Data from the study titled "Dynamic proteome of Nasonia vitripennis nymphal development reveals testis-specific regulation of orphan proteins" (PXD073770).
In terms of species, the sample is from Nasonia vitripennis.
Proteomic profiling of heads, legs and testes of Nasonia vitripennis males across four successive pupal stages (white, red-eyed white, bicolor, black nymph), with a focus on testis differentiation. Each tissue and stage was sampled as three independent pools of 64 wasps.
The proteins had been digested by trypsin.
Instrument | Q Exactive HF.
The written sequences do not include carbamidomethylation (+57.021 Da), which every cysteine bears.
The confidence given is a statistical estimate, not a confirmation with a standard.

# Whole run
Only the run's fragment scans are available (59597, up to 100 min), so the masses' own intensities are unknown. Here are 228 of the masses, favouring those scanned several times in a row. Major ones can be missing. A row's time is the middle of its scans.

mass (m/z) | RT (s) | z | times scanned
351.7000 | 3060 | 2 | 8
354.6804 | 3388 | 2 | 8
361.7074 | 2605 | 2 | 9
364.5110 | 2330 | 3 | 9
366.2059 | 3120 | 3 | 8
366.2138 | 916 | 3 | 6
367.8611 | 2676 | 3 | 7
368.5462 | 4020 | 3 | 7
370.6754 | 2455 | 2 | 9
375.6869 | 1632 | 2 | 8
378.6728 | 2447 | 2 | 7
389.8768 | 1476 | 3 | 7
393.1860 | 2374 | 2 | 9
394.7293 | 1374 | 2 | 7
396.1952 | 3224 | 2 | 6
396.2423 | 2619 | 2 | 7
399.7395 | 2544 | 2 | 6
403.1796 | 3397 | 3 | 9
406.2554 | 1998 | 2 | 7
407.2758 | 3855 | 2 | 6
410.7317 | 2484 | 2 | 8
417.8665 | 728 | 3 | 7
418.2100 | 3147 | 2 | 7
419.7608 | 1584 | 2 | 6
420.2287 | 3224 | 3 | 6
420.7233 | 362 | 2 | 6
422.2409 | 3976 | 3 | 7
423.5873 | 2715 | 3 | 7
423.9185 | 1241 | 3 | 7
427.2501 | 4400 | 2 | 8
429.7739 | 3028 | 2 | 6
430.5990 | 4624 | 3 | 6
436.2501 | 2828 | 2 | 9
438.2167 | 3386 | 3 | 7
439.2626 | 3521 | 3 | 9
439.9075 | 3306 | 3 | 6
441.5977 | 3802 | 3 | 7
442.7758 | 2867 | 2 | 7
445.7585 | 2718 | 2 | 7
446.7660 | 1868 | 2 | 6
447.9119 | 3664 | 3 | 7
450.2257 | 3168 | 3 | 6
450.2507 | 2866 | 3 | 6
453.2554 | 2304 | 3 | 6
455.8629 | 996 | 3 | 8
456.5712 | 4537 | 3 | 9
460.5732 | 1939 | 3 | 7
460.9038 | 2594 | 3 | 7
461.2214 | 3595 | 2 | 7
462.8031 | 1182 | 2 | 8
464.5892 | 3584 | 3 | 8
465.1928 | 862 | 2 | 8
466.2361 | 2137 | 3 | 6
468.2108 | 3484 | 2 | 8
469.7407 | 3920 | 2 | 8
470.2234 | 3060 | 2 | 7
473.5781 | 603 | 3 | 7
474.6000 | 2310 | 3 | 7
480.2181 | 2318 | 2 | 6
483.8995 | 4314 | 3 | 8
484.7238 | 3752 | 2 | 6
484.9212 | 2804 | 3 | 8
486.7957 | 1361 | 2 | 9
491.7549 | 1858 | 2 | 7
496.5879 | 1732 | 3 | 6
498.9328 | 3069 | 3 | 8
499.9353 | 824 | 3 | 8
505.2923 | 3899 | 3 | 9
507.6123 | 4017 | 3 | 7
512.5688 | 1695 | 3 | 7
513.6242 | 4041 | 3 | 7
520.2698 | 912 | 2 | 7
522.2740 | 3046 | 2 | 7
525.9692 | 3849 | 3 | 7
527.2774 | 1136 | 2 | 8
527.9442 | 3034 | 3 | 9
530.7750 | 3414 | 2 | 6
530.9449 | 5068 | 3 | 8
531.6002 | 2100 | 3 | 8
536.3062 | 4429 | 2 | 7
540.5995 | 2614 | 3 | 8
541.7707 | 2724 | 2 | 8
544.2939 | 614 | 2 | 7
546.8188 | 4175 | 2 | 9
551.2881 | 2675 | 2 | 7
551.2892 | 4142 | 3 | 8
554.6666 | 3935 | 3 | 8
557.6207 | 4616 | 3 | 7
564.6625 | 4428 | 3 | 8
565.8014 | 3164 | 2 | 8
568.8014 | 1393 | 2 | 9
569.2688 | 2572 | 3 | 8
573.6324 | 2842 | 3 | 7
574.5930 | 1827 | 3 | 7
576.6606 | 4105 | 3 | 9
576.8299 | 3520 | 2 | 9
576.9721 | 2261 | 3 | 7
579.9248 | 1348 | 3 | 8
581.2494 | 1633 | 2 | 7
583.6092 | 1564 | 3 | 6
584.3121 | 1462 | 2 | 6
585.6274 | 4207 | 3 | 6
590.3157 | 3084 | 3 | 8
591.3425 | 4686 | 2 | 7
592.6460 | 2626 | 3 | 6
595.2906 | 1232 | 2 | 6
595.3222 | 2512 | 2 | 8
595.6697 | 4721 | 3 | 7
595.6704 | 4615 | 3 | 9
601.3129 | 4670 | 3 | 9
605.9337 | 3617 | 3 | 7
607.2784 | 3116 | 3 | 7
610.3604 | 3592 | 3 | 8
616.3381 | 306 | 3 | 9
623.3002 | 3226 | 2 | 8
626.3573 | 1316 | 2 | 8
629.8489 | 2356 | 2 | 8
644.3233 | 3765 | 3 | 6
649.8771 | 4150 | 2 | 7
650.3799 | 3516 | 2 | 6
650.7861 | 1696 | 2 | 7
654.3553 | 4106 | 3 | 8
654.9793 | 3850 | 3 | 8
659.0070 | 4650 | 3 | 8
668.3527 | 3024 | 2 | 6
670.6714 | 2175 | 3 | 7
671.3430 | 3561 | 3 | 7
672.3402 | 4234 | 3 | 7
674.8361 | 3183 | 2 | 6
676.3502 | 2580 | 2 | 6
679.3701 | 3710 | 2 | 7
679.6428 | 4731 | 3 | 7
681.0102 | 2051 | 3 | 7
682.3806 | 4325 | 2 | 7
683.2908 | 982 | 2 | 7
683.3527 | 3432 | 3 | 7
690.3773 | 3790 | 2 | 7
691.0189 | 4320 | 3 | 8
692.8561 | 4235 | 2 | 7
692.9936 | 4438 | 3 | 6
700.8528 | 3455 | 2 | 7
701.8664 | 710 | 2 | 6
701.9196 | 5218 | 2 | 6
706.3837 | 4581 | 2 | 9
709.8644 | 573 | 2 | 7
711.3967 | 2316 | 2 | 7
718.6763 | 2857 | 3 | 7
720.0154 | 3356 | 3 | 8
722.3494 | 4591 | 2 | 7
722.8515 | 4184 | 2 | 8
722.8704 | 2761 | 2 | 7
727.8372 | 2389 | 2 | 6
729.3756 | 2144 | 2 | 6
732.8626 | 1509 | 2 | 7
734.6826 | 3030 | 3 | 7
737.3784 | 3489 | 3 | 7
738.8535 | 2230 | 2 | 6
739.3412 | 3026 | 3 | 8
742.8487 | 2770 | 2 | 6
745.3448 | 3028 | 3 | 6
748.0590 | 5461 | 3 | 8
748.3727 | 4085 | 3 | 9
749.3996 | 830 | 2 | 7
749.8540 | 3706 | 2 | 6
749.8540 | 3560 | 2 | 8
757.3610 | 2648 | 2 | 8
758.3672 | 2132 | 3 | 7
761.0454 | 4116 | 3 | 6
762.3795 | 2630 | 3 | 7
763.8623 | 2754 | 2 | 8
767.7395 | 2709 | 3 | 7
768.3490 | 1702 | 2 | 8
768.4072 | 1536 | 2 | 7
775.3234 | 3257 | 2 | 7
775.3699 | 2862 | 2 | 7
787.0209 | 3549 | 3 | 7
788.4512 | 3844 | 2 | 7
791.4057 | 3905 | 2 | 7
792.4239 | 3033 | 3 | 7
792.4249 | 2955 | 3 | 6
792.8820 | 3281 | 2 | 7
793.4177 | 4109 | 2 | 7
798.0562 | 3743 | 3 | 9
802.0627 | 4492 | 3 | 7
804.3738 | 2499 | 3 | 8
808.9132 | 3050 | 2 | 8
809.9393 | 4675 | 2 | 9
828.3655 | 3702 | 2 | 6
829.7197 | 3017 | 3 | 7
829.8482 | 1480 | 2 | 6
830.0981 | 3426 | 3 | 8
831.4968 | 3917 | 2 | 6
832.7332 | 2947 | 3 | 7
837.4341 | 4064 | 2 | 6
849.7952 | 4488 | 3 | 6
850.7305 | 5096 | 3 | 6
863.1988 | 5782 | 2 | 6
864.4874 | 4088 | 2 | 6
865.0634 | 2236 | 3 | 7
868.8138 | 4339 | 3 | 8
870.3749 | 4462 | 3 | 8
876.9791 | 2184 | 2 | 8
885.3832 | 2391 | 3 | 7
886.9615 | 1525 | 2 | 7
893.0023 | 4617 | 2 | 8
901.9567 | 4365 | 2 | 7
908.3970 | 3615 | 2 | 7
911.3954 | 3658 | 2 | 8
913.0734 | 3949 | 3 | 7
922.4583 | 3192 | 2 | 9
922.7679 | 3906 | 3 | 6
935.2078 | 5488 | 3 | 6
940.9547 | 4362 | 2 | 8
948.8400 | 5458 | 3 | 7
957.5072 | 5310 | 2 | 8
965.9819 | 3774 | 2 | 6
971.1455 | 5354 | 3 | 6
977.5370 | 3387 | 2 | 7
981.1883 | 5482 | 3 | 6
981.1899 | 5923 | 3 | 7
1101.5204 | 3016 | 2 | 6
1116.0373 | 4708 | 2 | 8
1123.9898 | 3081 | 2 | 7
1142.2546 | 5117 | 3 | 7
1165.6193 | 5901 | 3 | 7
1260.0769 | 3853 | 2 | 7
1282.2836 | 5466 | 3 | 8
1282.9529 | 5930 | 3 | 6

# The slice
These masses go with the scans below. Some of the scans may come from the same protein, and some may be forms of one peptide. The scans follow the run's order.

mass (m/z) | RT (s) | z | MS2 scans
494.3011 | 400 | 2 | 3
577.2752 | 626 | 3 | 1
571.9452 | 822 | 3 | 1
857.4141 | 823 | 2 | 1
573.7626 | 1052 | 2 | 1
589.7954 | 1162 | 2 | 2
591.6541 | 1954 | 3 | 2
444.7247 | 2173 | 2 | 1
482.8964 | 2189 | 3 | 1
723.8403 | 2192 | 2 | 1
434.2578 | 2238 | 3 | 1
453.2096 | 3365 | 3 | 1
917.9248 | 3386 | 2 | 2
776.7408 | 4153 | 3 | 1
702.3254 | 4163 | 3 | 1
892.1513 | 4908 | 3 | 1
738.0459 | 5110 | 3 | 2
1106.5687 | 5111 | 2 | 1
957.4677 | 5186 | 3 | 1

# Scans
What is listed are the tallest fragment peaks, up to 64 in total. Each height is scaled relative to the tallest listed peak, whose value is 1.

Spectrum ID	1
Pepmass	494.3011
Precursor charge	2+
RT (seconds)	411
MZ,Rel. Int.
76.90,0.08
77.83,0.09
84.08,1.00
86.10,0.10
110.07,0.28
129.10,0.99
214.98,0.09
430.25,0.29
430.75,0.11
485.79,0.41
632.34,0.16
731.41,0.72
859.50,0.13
Ions assigned: Imm-K-NH3 84.08 | y6 731.41 | precursor-NH3²⁺ 485.79 | y7²⁺ 430.25 | y5 632.34 | y7 859.50 | Imm-L/I 86.10
Possible identities:
1. KKVENITR, 90%
From: RNA helicase (100119520, A0A7M7QJ42)

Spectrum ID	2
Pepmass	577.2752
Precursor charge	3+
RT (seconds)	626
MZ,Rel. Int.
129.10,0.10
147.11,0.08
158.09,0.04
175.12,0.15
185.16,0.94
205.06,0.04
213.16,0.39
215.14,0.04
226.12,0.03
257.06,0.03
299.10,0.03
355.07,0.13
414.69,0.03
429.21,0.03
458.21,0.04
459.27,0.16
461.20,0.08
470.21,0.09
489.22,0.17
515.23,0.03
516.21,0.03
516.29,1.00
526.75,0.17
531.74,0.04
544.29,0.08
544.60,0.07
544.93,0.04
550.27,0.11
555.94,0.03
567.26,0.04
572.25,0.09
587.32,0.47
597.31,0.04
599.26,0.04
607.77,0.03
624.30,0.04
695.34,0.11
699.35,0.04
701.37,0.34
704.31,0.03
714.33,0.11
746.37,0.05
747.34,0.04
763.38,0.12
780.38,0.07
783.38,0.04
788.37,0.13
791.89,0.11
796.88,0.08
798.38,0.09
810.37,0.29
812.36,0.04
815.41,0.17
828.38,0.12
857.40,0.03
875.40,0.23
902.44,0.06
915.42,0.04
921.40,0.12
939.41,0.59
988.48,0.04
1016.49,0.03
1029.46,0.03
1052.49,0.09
Ions assigned: y5 516.29 | y6 587.32 | y7 701.37 | b7-H2O 810.37 | y8 815.41 | b4 489.22 | y4 459.27 | y1 175.12 | y14²⁺ 763.38 | b7 828.38 | b6 714.33 | y15²⁺ 791.89 | b10²⁺ 572.25 | y8-NH3 798.38 | y9 902.44 | y1-NH3 158.09 | b2 205.06 | b8 915.42 | y15-NH3²⁺ 783.38 | b11-NH3²⁺ 599.26 | b8²⁺ 458.21 | y13²⁺ 699.35 | precursor-CH4SO³⁺ 555.94 | b7²⁺ 414.69 | b11²⁺ 607.77 | y10 1016.49 | b9 1029.46 | b9²⁺ 515.23 | internal PQ 226.12
Possible identities:
1. M(+15.99)GQRPQNSNNAGGNLR, 99%
From: RNA helicase (100119520, A0A7M7QJ42)
Probable co-eluting peptide: VLEDADM(+15.99)SKK [z=2] - y1 147.11 | b2 213.16 | y5 624.30 | y6 695.34 | y8 939.41 | y9 1052.49

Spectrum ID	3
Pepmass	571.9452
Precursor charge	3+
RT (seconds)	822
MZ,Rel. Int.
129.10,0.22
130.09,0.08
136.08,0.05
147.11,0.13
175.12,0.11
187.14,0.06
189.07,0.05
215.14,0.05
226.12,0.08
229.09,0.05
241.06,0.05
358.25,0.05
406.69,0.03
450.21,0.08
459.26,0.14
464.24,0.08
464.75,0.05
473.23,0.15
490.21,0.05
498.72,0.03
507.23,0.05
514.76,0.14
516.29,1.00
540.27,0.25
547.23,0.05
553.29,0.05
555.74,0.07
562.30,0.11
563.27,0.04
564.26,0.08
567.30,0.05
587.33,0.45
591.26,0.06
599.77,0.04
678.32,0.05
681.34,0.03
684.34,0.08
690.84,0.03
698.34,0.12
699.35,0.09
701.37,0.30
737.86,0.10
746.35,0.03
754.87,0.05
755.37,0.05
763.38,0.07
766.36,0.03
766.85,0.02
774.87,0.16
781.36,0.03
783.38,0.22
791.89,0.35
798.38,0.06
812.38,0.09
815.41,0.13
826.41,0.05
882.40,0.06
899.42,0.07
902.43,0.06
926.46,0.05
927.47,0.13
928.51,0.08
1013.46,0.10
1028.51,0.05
Against scan 2, the neutral mass is about 15.99 Da lighter. Shared peaks include scan 2's y5, y6, y7, y8, y9, y13²⁺, y14²⁺ and y15²⁺. Moved by the same mass, divided by the ion's charge: scan 2's b2 to 189.07, b4 to 473.23, b6 to 698.34, b7 to 812.38, b7²⁺ to 406.69.
Ions assigned: y5 516.29 | y6 587.33 | y15²⁺ 791.89 | y7 701.37 | y15-NH3²⁺ 783.38 | b4 473.23 | y4 459.26 | y8 815.41 | b6 698.34 | y1 175.12 | b9 1013.46 | y13²⁺ 699.35 | b7 812.38 | b10²⁺ 564.26 | internal PQ 226.12 | b8²⁺ 450.21 | y7-NH3 684.34 | y14²⁺ 763.38 | b10-NH3²⁺ 555.74 | b8 899.42 | y8-NH3 798.38 | b11-NH3²⁺ 591.26 | y9 902.43 | y14-NH3²⁺ M+1 755.37 | b2 189.07 | y14-NH3²⁺ 754.87 | internal NN 229.09 | b9²⁺ 507.23 | b11²⁺ 599.77 | y13-NH3²⁺ 690.84 | b9-NH3²⁺ 498.72 | b7²⁺ 406.69
Possible identities:
1. MGQRPQNSNNAGGNLR, 99%
From: RNA helicase (100119520, A0A7M7QJ42)

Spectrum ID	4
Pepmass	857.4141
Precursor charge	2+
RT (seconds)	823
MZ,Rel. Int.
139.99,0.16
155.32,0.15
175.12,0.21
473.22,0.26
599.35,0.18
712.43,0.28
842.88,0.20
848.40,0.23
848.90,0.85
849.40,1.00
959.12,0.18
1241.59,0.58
Ions assigned: precursor-NH3²⁺ M+1 849.40 | precursor-NH3²⁺ 848.90 | y12 1241.59 | b4 473.22 | precursor-H2O²⁺ 848.40 | y1 175.12
Possible identities:
1. MGQRPQNSNNAGGNLR, 60%
From: RNA helicase (100119520, A0A7M7QJ42), if the peptide is right

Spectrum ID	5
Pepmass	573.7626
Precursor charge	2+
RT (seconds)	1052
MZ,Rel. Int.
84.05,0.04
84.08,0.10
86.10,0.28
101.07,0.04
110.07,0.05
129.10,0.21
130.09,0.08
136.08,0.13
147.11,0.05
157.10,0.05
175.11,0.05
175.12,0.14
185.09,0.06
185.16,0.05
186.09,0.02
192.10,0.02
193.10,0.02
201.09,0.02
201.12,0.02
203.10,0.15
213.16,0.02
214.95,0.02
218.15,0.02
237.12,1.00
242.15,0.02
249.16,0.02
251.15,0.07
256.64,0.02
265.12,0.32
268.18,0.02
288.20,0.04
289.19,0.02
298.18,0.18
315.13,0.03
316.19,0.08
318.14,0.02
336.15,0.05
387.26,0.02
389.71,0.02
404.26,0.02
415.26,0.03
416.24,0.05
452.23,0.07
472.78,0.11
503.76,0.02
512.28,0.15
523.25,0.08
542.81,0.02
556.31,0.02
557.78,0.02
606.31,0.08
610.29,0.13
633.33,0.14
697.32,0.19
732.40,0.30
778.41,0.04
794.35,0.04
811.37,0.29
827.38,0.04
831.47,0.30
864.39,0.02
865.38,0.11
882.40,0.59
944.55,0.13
Ions assigned: a2 237.12 | y9 882.40 | b2 265.12 | y8 811.37 | y7 697.32 | y1 175.12 | y6 610.29 | Imm-Y 136.08 | y9-NH3 865.38 | y5 523.25 | y4 452.23 | b3 336.15 | y8-NH3 794.35 | y9-H2O 864.39 | internal AN 186.09 | b3-H2O 318.14
Possible identities:
1. TYANSSAGGYR, 99%
From: RNA helicase (100119520, A0A7M7QJ42)

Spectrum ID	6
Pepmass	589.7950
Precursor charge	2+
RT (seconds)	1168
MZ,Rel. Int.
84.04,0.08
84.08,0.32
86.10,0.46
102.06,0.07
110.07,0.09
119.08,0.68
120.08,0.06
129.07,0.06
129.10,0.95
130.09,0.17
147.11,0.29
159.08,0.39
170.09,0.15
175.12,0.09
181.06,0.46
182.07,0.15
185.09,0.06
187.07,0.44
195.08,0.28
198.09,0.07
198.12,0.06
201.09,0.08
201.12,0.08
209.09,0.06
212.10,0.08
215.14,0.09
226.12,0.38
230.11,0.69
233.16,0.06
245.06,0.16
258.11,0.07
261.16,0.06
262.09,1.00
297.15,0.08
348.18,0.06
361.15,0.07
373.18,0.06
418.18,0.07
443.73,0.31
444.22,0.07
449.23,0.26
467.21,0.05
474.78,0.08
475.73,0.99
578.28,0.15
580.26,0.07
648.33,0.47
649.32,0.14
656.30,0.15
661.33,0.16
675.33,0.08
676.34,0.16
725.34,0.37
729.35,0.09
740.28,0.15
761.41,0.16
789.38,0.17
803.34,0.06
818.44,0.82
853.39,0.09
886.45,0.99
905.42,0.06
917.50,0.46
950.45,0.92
Ions assigned: b2 262.09 | y1-H2O 129.10 | y9 818.44 | y7 648.33 | y10 917.50 | Imm-L/I 86.10 | Imm-K-NH3 84.08 | y1 147.11 | y5 449.23 | y1-NH3 130.09 | y8 761.41 | b2-NH3 245.06 | Imm-Q-NH3 84.04 | b3-CH4SO 297.15 | b4 418.18 | b2-CH4SO 198.09 | b3 361.15 | y4 348.18
Possible identities:
1. NM(+15.99)VGIAQTGSGK, 99%
From: RNA helicase (100119520, A0A7M7QJ42)

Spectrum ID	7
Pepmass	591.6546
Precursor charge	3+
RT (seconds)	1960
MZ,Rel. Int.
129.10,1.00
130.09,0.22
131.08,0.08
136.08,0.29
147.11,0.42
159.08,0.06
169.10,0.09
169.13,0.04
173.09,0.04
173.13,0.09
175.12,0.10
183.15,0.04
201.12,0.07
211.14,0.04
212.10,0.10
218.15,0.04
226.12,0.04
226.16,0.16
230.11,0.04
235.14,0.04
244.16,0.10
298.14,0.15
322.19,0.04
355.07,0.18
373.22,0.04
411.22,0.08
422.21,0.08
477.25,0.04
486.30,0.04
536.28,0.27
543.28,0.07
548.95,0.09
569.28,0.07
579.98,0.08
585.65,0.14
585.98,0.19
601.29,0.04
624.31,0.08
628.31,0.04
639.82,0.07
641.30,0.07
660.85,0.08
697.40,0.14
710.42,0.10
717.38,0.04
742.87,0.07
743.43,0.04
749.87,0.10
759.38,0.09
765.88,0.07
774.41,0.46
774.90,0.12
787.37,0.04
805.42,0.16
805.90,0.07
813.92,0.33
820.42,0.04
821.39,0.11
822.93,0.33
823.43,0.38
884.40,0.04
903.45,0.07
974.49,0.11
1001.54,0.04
Ions assigned: y1-H2O 129.10 | y12²⁺ 774.41 | y1 147.11 | y13²⁺ M+1 823.43 | y13²⁺ 822.93 | b13²⁺ 813.92 | y1-NH3 130.09 | precursor-NH3³⁺ 585.98 | b2 226.16 | b13-NH3²⁺ 805.42 | precursor-H2O³⁺ 585.65 | b12²⁺ 749.87 | y13³⁺ 548.95 | y12-NH3²⁺ 765.88 | b5 641.30 | internal PFK 373.22 | y11²⁺ 717.38 | b7 884.40 | b3-H2O 322.19
Possible identities:
1. KPNWDNETLRPFKK, 99%
From: RNA helicase (100119520, A0A7M7QJ42)

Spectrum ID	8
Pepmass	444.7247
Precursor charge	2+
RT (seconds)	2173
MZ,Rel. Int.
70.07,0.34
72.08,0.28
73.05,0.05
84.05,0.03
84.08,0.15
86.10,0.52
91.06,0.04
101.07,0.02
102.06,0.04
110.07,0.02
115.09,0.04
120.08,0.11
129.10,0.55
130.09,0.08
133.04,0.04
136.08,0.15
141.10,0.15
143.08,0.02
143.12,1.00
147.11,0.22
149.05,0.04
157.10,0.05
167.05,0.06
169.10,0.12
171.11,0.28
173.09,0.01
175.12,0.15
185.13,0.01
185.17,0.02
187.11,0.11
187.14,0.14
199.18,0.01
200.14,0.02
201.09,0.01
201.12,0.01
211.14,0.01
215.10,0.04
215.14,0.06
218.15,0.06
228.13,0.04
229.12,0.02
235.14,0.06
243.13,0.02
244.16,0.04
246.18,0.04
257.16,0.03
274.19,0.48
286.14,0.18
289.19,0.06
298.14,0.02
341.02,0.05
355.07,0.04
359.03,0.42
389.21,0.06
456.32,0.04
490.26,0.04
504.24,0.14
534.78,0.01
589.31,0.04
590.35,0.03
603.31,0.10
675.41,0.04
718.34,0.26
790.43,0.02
Ions assigned: a2 143.12 | Imm-L/I 86.10 | y2 274.19 | b2 171.11 | Imm-V 72.08 | y6 718.34 | b3 286.14 | y1 175.12 | y4 504.24 | internal DV-CO 187.11 | y5 603.31 | y3 389.21 | internal DV 215.10 | y2-NH3 257.16 | internal LD 229.12 | internal LD-CO 201.12
Possible identities:
1. GLDVDDVR, 99%
From: RNA helicase (100119520, A0A7M7QJ42)

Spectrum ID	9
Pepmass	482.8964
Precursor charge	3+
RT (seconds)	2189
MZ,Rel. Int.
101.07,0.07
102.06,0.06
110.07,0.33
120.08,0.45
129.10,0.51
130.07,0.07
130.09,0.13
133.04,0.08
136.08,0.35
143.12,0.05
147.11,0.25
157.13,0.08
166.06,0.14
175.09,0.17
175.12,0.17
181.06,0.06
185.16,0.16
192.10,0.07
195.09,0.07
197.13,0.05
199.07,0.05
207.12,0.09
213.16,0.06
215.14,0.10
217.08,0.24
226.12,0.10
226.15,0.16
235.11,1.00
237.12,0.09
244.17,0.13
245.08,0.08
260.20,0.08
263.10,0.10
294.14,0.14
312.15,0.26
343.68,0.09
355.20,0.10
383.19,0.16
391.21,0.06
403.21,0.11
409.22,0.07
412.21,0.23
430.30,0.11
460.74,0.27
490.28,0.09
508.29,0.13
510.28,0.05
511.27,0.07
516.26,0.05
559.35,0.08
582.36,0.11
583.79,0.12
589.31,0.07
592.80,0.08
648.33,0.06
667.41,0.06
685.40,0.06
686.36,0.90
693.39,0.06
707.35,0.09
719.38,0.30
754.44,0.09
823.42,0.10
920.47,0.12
Ions assigned: a2 235.11 | y6 686.36 | Imm-F 120.08 | Imm-Y 136.08 | Imm-H 110.07 | y8²⁺ 460.74 | y7²⁺ 412.21 | y1 175.12 | y8 920.47 | y10-H2O²⁺ 583.79 | y7-H2O²⁺ 403.21 | b2 263.10 | y7 823.42 | y6²⁺ 343.68 | y10²⁺ 592.80 | y9²⁺ 511.27 | y5 589.31
Possible identities:
1. DFYTPHPNVSNR, 99%
From: RNA helicase (100119520, A0A7M7QJ42)

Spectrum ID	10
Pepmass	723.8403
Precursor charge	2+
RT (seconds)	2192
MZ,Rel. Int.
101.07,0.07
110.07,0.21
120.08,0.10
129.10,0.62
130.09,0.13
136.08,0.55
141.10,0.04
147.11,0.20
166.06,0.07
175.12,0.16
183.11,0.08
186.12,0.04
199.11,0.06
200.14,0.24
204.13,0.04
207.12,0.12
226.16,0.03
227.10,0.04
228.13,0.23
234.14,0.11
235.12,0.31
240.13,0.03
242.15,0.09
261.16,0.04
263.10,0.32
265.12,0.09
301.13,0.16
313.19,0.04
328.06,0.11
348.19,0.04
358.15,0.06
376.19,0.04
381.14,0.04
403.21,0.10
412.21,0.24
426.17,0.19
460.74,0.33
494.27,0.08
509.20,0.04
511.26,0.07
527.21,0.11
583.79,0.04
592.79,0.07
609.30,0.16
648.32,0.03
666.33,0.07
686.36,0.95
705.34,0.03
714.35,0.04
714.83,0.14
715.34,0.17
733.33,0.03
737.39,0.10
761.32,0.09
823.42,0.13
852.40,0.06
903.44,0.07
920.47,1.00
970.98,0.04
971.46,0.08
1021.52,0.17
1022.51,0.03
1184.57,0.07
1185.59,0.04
Same neutral mass as scan 9, at another charge and at about the same time. The peaks in common include that scan's y1, y6, y7, y7²⁺, y8, y8²⁺, y9²⁺ and y10²⁺.
Ions assigned: y8 920.47 | y6 686.36 | Imm-Y 136.08 | y8²⁺ 460.74 | b2 263.10 | y7²⁺ 412.21 | Imm-H 110.07 | b3 426.17 | y9 1021.52 | precursor-NH3²⁺ 715.34 | y1 175.12 | precursor-H2O²⁺ 714.83 | y7 823.42 | b4 527.21 | y7-H2O²⁺ 403.21 | Imm-F 120.08 | internal YT 265.12 | b6 761.32 | y8-NH3 903.44 | y11²⁺ 666.33 | y9²⁺ 511.26 | y10²⁺ 592.79 | y10 1184.57 | internal TP 199.11 | y10-H2O²⁺ 583.79 | y3 376.19 | b4-H2O 509.20 | a6 733.33
Possible identities:
1. DFYTPHPNVSNR, 99%
From: RNA helicase (100119520, A0A7M7QJ42)

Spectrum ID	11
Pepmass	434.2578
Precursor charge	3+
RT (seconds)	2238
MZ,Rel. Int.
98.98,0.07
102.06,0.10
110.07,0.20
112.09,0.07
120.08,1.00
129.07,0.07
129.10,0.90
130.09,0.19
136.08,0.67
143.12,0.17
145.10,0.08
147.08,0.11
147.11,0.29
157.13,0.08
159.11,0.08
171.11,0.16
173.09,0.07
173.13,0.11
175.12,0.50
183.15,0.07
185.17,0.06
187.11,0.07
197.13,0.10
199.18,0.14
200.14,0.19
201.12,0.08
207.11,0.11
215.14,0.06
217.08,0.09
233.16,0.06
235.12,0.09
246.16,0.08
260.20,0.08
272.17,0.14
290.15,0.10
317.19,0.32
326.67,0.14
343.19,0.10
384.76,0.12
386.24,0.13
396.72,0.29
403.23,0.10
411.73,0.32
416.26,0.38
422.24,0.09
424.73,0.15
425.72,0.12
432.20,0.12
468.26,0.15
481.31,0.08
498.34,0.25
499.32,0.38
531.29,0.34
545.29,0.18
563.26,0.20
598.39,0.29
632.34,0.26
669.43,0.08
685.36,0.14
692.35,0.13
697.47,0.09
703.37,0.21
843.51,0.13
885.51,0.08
Ions assigned: y1 175.12 | y4 416.26 | b5 499.32 | y5 531.29 | y3 317.19 | b6 598.39 | y6 632.34 | y7 703.37 | y7-H2O 685.36 | b4 386.24 | y7-H2O²⁺ 343.19 | b7 669.43 | b9 885.51 | b5-H2O 481.31 | y2 246.16 | Imm-R-NH3 112.09
Possible identities:
1. KGSILVATDVAAR, 99%
From: RNA helicase (100119520, A0A7M7QJ42)

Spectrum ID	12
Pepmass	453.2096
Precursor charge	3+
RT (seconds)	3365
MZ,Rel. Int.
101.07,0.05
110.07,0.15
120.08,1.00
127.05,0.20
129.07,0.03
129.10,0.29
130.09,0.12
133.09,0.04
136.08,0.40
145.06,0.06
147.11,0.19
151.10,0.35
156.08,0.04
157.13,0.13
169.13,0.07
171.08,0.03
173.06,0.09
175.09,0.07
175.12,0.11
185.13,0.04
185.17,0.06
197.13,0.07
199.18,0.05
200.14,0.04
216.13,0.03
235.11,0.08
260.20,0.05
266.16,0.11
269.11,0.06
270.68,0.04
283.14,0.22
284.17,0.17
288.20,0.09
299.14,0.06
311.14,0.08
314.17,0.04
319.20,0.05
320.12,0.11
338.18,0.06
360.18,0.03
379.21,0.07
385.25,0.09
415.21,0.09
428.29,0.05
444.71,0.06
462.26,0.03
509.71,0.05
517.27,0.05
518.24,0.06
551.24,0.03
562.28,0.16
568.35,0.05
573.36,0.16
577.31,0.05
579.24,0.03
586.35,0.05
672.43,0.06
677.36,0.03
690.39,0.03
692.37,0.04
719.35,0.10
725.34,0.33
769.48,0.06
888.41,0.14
Ions assigned: -
Possible identities: no confident match

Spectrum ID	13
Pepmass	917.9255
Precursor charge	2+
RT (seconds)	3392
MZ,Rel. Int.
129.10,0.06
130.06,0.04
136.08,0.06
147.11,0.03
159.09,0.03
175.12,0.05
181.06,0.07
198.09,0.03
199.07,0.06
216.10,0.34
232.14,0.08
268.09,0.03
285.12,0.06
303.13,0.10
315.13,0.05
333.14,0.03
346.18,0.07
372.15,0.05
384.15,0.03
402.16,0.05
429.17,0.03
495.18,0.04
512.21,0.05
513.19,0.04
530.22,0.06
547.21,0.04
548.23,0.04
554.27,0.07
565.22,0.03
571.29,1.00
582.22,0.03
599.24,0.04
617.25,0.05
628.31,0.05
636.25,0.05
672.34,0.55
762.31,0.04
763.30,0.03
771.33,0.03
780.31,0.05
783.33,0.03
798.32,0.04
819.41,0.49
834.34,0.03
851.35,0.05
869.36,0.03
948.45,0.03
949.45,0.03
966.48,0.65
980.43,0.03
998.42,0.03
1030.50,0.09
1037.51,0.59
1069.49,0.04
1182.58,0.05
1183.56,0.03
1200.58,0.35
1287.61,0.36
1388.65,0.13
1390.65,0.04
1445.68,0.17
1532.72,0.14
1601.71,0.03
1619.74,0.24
Ions assigned: y5 571.29 | y8 966.48 | y9 1037.51 | y6 672.34 | y7 819.41 | y11 1287.61 | y10 1200.58 | b2 216.10 | y15 1619.74 | y13 1445.68 | y14 1532.72 | y12 1388.65 | b3 303.13 | y2 232.14 | y3 346.18 | b6-H2O 530.22 | b3-H2O 285.12 | Imm-Y 136.08 | b2-NH3 199.07 | b9-H2O 851.35 | y1 175.12 | b7-H2O 617.25 | b8-H2O 780.31 | b4-H2O 372.15 | y10-H2O 1182.58 | b6 548.23 | b9 869.36 | y10-NH3 1183.56 | internal SSGT 333.14 | b2-H2O 198.09 | b5-H2O 429.17 | b10-H2O 998.42 | y8-NH3 949.45
Possible identities:
1. SQSSGTSYAFFTPQNGR, 99%
From: RNA helicase (100119520, A0A7M7QJ42)

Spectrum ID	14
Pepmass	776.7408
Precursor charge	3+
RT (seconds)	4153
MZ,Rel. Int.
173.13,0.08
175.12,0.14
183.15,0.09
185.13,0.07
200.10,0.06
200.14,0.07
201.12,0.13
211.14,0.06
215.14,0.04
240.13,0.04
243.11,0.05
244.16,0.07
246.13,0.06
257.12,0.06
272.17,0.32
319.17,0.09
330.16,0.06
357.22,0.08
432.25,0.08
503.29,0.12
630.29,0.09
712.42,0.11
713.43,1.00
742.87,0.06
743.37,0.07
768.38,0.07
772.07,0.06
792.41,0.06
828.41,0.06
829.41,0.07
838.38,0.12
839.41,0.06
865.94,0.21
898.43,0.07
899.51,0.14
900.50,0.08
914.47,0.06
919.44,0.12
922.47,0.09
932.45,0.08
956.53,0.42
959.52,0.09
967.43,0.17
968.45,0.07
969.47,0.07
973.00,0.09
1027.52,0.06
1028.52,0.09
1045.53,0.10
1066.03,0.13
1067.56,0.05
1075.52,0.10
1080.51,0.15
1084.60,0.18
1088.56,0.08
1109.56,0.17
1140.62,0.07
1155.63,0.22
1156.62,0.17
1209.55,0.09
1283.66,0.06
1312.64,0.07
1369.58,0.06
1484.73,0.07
Ions assigned: y7 713.43 | y9 956.53 | y11 1155.63 | y10 1084.60 | y1 175.12 | y8 899.51 | internal SI 201.12 | y5 503.29 | b9 1045.53 | b9-NH3 1028.52 | internal PI-CO 183.15 | y3 319.17 | b5-NH3 630.29 | internal SI-CO 173.13 | y4 432.25 | y7²⁺ 357.22 | b8 932.45 | internal IA 185.13 | b9-H2O 1027.52 | y12 1283.66 | internal AQG 257.12 | internal PI 211.14 | internal QA 200.10 | y10-NH3 1067.56 | b2 243.11
Possible identities:
1. QNFKEPTSIQAQGWPIALSGR, 99%
From: a variant or close relative of RNA helicase (100119520, A0A7M7QJ42)

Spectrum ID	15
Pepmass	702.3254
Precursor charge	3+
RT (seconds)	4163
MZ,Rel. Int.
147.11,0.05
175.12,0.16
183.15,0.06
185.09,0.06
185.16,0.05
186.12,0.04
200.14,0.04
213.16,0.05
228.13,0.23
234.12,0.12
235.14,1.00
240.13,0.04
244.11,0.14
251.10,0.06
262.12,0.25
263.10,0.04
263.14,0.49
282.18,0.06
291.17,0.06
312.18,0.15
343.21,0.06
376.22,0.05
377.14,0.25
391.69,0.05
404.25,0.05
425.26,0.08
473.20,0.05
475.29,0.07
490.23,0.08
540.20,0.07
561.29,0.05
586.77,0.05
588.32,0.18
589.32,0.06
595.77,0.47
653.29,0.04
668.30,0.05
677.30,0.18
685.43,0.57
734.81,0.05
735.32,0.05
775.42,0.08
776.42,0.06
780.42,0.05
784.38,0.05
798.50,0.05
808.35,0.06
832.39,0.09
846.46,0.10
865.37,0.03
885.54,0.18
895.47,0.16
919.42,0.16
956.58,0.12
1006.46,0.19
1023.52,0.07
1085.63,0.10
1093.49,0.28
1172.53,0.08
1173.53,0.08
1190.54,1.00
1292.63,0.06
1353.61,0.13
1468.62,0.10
Ions assigned: a2 235.14 | y10 1190.54 | b2 263.14 | y10²⁺ 595.77 | y9 1093.49 | internal NF 262.12 | internal NFD 377.14 | internal IN 228.13 | y8 1006.46 | y11²⁺ 677.30 | y4 588.32 | y7 919.42 | y1 175.12 | y2 312.18 | y11 1353.61 | internal NF-CO 234.12 | y12 1468.62 | y6 832.39 | internal INFD 490.23 | y10-H2O M+1 1173.53 | y3 425.26 | y10-H2O 1172.53 | internal NFDY 540.20 | internal PS 185.09 | y13²⁺ 808.35 | b3 376.22 | y10-H2O²⁺ 586.77 | internal VI 213.16 | y11-H2O²⁺ 668.30 | internal VI-CO 185.16 | b6-NH3 735.32 | y12²⁺ 734.81 | internal IN-CO 200.14 | y14²⁺ 865.37
Possible identities:
1. YVINFDYPSSSEDYIHR, 99%
From: RNA helicase (100119520, A0A7M7QJ42)

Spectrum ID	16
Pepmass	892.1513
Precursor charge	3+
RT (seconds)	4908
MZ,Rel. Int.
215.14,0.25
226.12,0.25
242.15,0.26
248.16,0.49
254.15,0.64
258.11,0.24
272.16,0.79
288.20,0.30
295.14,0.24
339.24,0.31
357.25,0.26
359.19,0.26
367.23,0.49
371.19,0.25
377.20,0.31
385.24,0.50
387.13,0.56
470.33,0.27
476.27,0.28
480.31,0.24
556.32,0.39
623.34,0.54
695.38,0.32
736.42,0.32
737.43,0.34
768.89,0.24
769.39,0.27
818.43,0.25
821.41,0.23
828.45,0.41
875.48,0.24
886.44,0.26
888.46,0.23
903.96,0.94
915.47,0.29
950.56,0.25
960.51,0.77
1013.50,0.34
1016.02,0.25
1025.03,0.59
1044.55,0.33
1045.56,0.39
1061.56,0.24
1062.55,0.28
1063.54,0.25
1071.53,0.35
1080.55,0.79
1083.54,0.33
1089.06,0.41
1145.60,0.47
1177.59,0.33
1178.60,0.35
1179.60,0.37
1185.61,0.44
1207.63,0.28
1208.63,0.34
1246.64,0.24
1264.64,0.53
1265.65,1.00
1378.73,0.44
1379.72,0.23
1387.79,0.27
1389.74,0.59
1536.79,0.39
Ions assigned: y17²⁺ 903.96 | y20-NH3²⁺ 1080.55 | b3 272.16 | y18²⁺ 960.51 | b3-H2O 254.15 | y19²⁺ 1025.03 | y5 623.34 | b24²⁺ 1264.64 | b4 385.24 | b4-H2O 367.23 | y2 248.16 | y21²⁺ 1145.60 | y20²⁺ 1089.06 | y14 1536.79 | b7-H2O 737.43 | y6 736.42 | y3 377.20 | y4 476.27 | y14²⁺ M+1 769.39 | internal LQ 242.15 | y3-H2O 359.19 | a4 357.25 | internal LQE 371.19 | y15²⁺ 818.43 | y8 950.56 | y19-H2O²⁺ 1016.02 | internal TL 215.14 | y14²⁺ 768.89 | internal QE 258.11 | b5-H2O 480.31
Possible identities:
1. LGTLLQEIGNVNDDGGKTIIFVETK, 99%
From: RNA helicase (100119520, A0A7M7QJ42)

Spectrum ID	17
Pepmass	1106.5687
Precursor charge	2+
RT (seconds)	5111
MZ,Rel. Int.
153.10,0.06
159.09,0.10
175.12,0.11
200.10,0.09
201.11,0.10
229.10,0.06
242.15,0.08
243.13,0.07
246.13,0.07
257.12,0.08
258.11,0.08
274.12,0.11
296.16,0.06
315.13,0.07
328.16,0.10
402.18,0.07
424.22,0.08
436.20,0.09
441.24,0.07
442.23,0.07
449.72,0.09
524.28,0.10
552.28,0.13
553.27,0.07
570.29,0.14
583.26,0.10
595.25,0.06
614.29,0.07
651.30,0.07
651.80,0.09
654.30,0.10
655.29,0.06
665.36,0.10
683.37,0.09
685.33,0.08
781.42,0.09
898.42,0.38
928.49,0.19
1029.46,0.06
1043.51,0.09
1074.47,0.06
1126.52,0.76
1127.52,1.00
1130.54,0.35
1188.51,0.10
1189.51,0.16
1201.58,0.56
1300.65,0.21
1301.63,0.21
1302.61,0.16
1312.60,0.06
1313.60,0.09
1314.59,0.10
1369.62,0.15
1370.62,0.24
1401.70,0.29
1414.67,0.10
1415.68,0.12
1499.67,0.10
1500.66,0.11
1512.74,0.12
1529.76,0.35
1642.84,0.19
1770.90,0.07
Ions assigned: y11 1201.58 | y14 1529.76 | y10 1130.54 | y13 1401.70 | y12 1300.65 | y8 928.49 | y15 1642.84 | b5 570.29 | b5-H2O 552.28 | y14-NH3 1512.74 | y1 175.12 | y4 524.28 | b6-H2O 665.36 | internal AQQ 328.16 | y9 1043.51 | y7 781.42 | b6 683.37 | b4-H2O 424.22 | b2 243.13 | y16 1770.90 | b4 442.23 | internal LAQQ 441.24 | b3-H2O 296.16
Possible identities:
1. ELAQQIQTVASDFGSLSYVR, 99%
From: RNA helicase (100119520, A0A7M7QJ42)
Probable co-eluting peptide: YIEHAATCGANILCLQEGWPMPFAFCTR [z=3] - y3 436.20 | y4 583.26 | b5 614.29 | y5 654.30 | b6 685.33 | y7 898.42 | y8 1029.46 | b10 1074.47 | y9 1126.52 | b11 1188.51 | y10 1312.60 | y11 1369.62 | b13 1414.67

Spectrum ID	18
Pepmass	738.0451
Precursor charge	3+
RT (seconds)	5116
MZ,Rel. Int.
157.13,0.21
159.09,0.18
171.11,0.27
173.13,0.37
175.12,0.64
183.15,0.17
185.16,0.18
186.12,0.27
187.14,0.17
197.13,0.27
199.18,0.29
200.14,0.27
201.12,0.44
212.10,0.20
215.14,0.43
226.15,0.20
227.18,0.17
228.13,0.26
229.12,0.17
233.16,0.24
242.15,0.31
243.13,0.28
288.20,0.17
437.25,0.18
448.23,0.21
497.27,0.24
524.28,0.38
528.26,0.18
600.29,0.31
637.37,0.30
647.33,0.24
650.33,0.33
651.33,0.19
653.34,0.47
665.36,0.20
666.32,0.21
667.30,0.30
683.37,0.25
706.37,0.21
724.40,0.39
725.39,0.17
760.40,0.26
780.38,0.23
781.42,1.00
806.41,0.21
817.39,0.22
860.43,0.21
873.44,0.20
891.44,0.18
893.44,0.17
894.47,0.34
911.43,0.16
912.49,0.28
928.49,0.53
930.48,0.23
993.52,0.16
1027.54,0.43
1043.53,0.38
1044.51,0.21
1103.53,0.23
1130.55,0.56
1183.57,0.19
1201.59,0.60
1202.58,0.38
The same neutral mass as scan 17, in a different charge state and at about the same time. Recurring here: that scan's b6, y1, y4, y7, y8, y9, y10 and y11.
Ions assigned: y7 781.42 | y1 175.12 | y11 1201.59 | y10 1130.55 | y8 928.49 | a2 215.14 | y6 724.40 | y9 1043.53 | y4 524.28 | b8-H2O 894.47 | y5 637.37 | b8 912.49 | b2 243.13 | b6 683.37 | b6-H2O 665.36 | y11-H2O 1183.57 | y3 437.25
Possible identities:
1. ELAQQIQTVASDFGSLSYVR, 99%
From: RNA helicase (100119520, A0A7M7QJ42)

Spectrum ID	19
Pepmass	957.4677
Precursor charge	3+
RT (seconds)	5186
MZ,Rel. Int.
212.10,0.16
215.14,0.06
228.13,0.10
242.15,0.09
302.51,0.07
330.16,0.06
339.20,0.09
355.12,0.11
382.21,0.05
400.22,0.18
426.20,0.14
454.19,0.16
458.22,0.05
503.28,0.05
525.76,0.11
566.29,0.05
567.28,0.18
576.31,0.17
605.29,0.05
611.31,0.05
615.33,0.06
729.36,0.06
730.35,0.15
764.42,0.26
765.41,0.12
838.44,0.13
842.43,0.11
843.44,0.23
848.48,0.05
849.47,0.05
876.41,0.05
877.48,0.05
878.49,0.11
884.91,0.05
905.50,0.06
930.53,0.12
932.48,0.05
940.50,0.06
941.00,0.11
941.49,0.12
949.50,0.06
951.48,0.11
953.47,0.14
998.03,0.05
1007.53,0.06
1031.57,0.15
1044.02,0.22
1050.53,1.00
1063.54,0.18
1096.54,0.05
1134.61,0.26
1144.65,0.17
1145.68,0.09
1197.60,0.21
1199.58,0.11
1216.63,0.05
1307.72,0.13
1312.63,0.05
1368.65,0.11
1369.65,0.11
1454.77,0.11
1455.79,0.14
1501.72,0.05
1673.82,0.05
Ions assigned: y9 1050.53 | y10 1197.60 | b4 400.22 | y5 576.31 | y8 953.47 | y7 838.44 | y9²⁺ 525.76 | y12 M+1 1369.65 | y12 1368.65 | b9 949.50 | b13 1501.72 | b4-H2O 382.21 | b6 611.31 | b9-NH3 932.48
Possible identities:
1. GDKVPNPIQFFEEGNFPDYVMQGIK selected as M+1, 85%
From: RNA helicase (100119520, A0A7M7QJ42)

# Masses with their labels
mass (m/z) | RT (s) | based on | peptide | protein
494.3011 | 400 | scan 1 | KKVENITR | RNA helicase (A0A7M7QJ42)
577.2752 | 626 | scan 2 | M(+15.99)GQRPQNSNNAGGNLR | RNA helicase (A0A7M7QJ42)
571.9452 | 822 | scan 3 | MGQRPQNSNNAGGNLR | RNA helicase (A0A7M7QJ42)
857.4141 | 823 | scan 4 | MGQRPQNSNNAGGNLR (uncertain) | RNA helicase (A0A7M7QJ42), if the peptide is right
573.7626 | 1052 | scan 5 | TYANSSAGGYR | RNA helicase (A0A7M7QJ42)
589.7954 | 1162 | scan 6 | NM(+15.99)VGIAQTGSGK | RNA helicase (A0A7M7QJ42)
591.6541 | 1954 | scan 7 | KPNWDNETLRPFKK | RNA helicase (A0A7M7QJ42)
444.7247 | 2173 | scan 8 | GLDVDDVR | RNA helicase (A0A7M7QJ42)
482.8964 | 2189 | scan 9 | DFYTPHPNVSNR | RNA helicase (A0A7M7QJ42)
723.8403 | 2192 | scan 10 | DFYTPHPNVSNR | RNA helicase (A0A7M7QJ42)
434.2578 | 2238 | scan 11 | KGSILVATDVAAR | RNA helicase (A0A7M7QJ42)
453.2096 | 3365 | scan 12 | unlabelled | -
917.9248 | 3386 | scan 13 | SQSSGTSYAFFTPQNGR | RNA helicase (A0A7M7QJ42)
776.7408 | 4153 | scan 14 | QNFKEPTSIQAQGWPIALSGR | a variant or close relative of RNA helicase (A0A7M7QJ42)
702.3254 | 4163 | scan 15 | YVINFDYPSSSEDYIHR | RNA helicase (A0A7M7QJ42)
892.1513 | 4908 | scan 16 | LGTLLQEIGNVNDDGGKTIIFVETK | RNA helicase (A0A7M7QJ42)
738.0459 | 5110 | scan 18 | ELAQQIQTVASDFGSLSYVR | RNA helicase (A0A7M7QJ42)
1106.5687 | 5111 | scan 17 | ELAQQIQTVASDFGSLSYVR | RNA helicase (A0A7M7QJ42)
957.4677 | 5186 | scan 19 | GDKVPNPIQFFEEGNFPDYVMQGIK selected as M+1 | RNA helicase (A0A7M7QJ42)

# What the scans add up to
- Scans 1, 2, 3, 5, 6, 7, 8, 9, 10, 11, 13, 14, 15, 16, 17, 18 and 19: 14 peptides of RNA helicase (100119520, A0A7M7QJ42) or of its close relatives. Scan 4 may belong here too.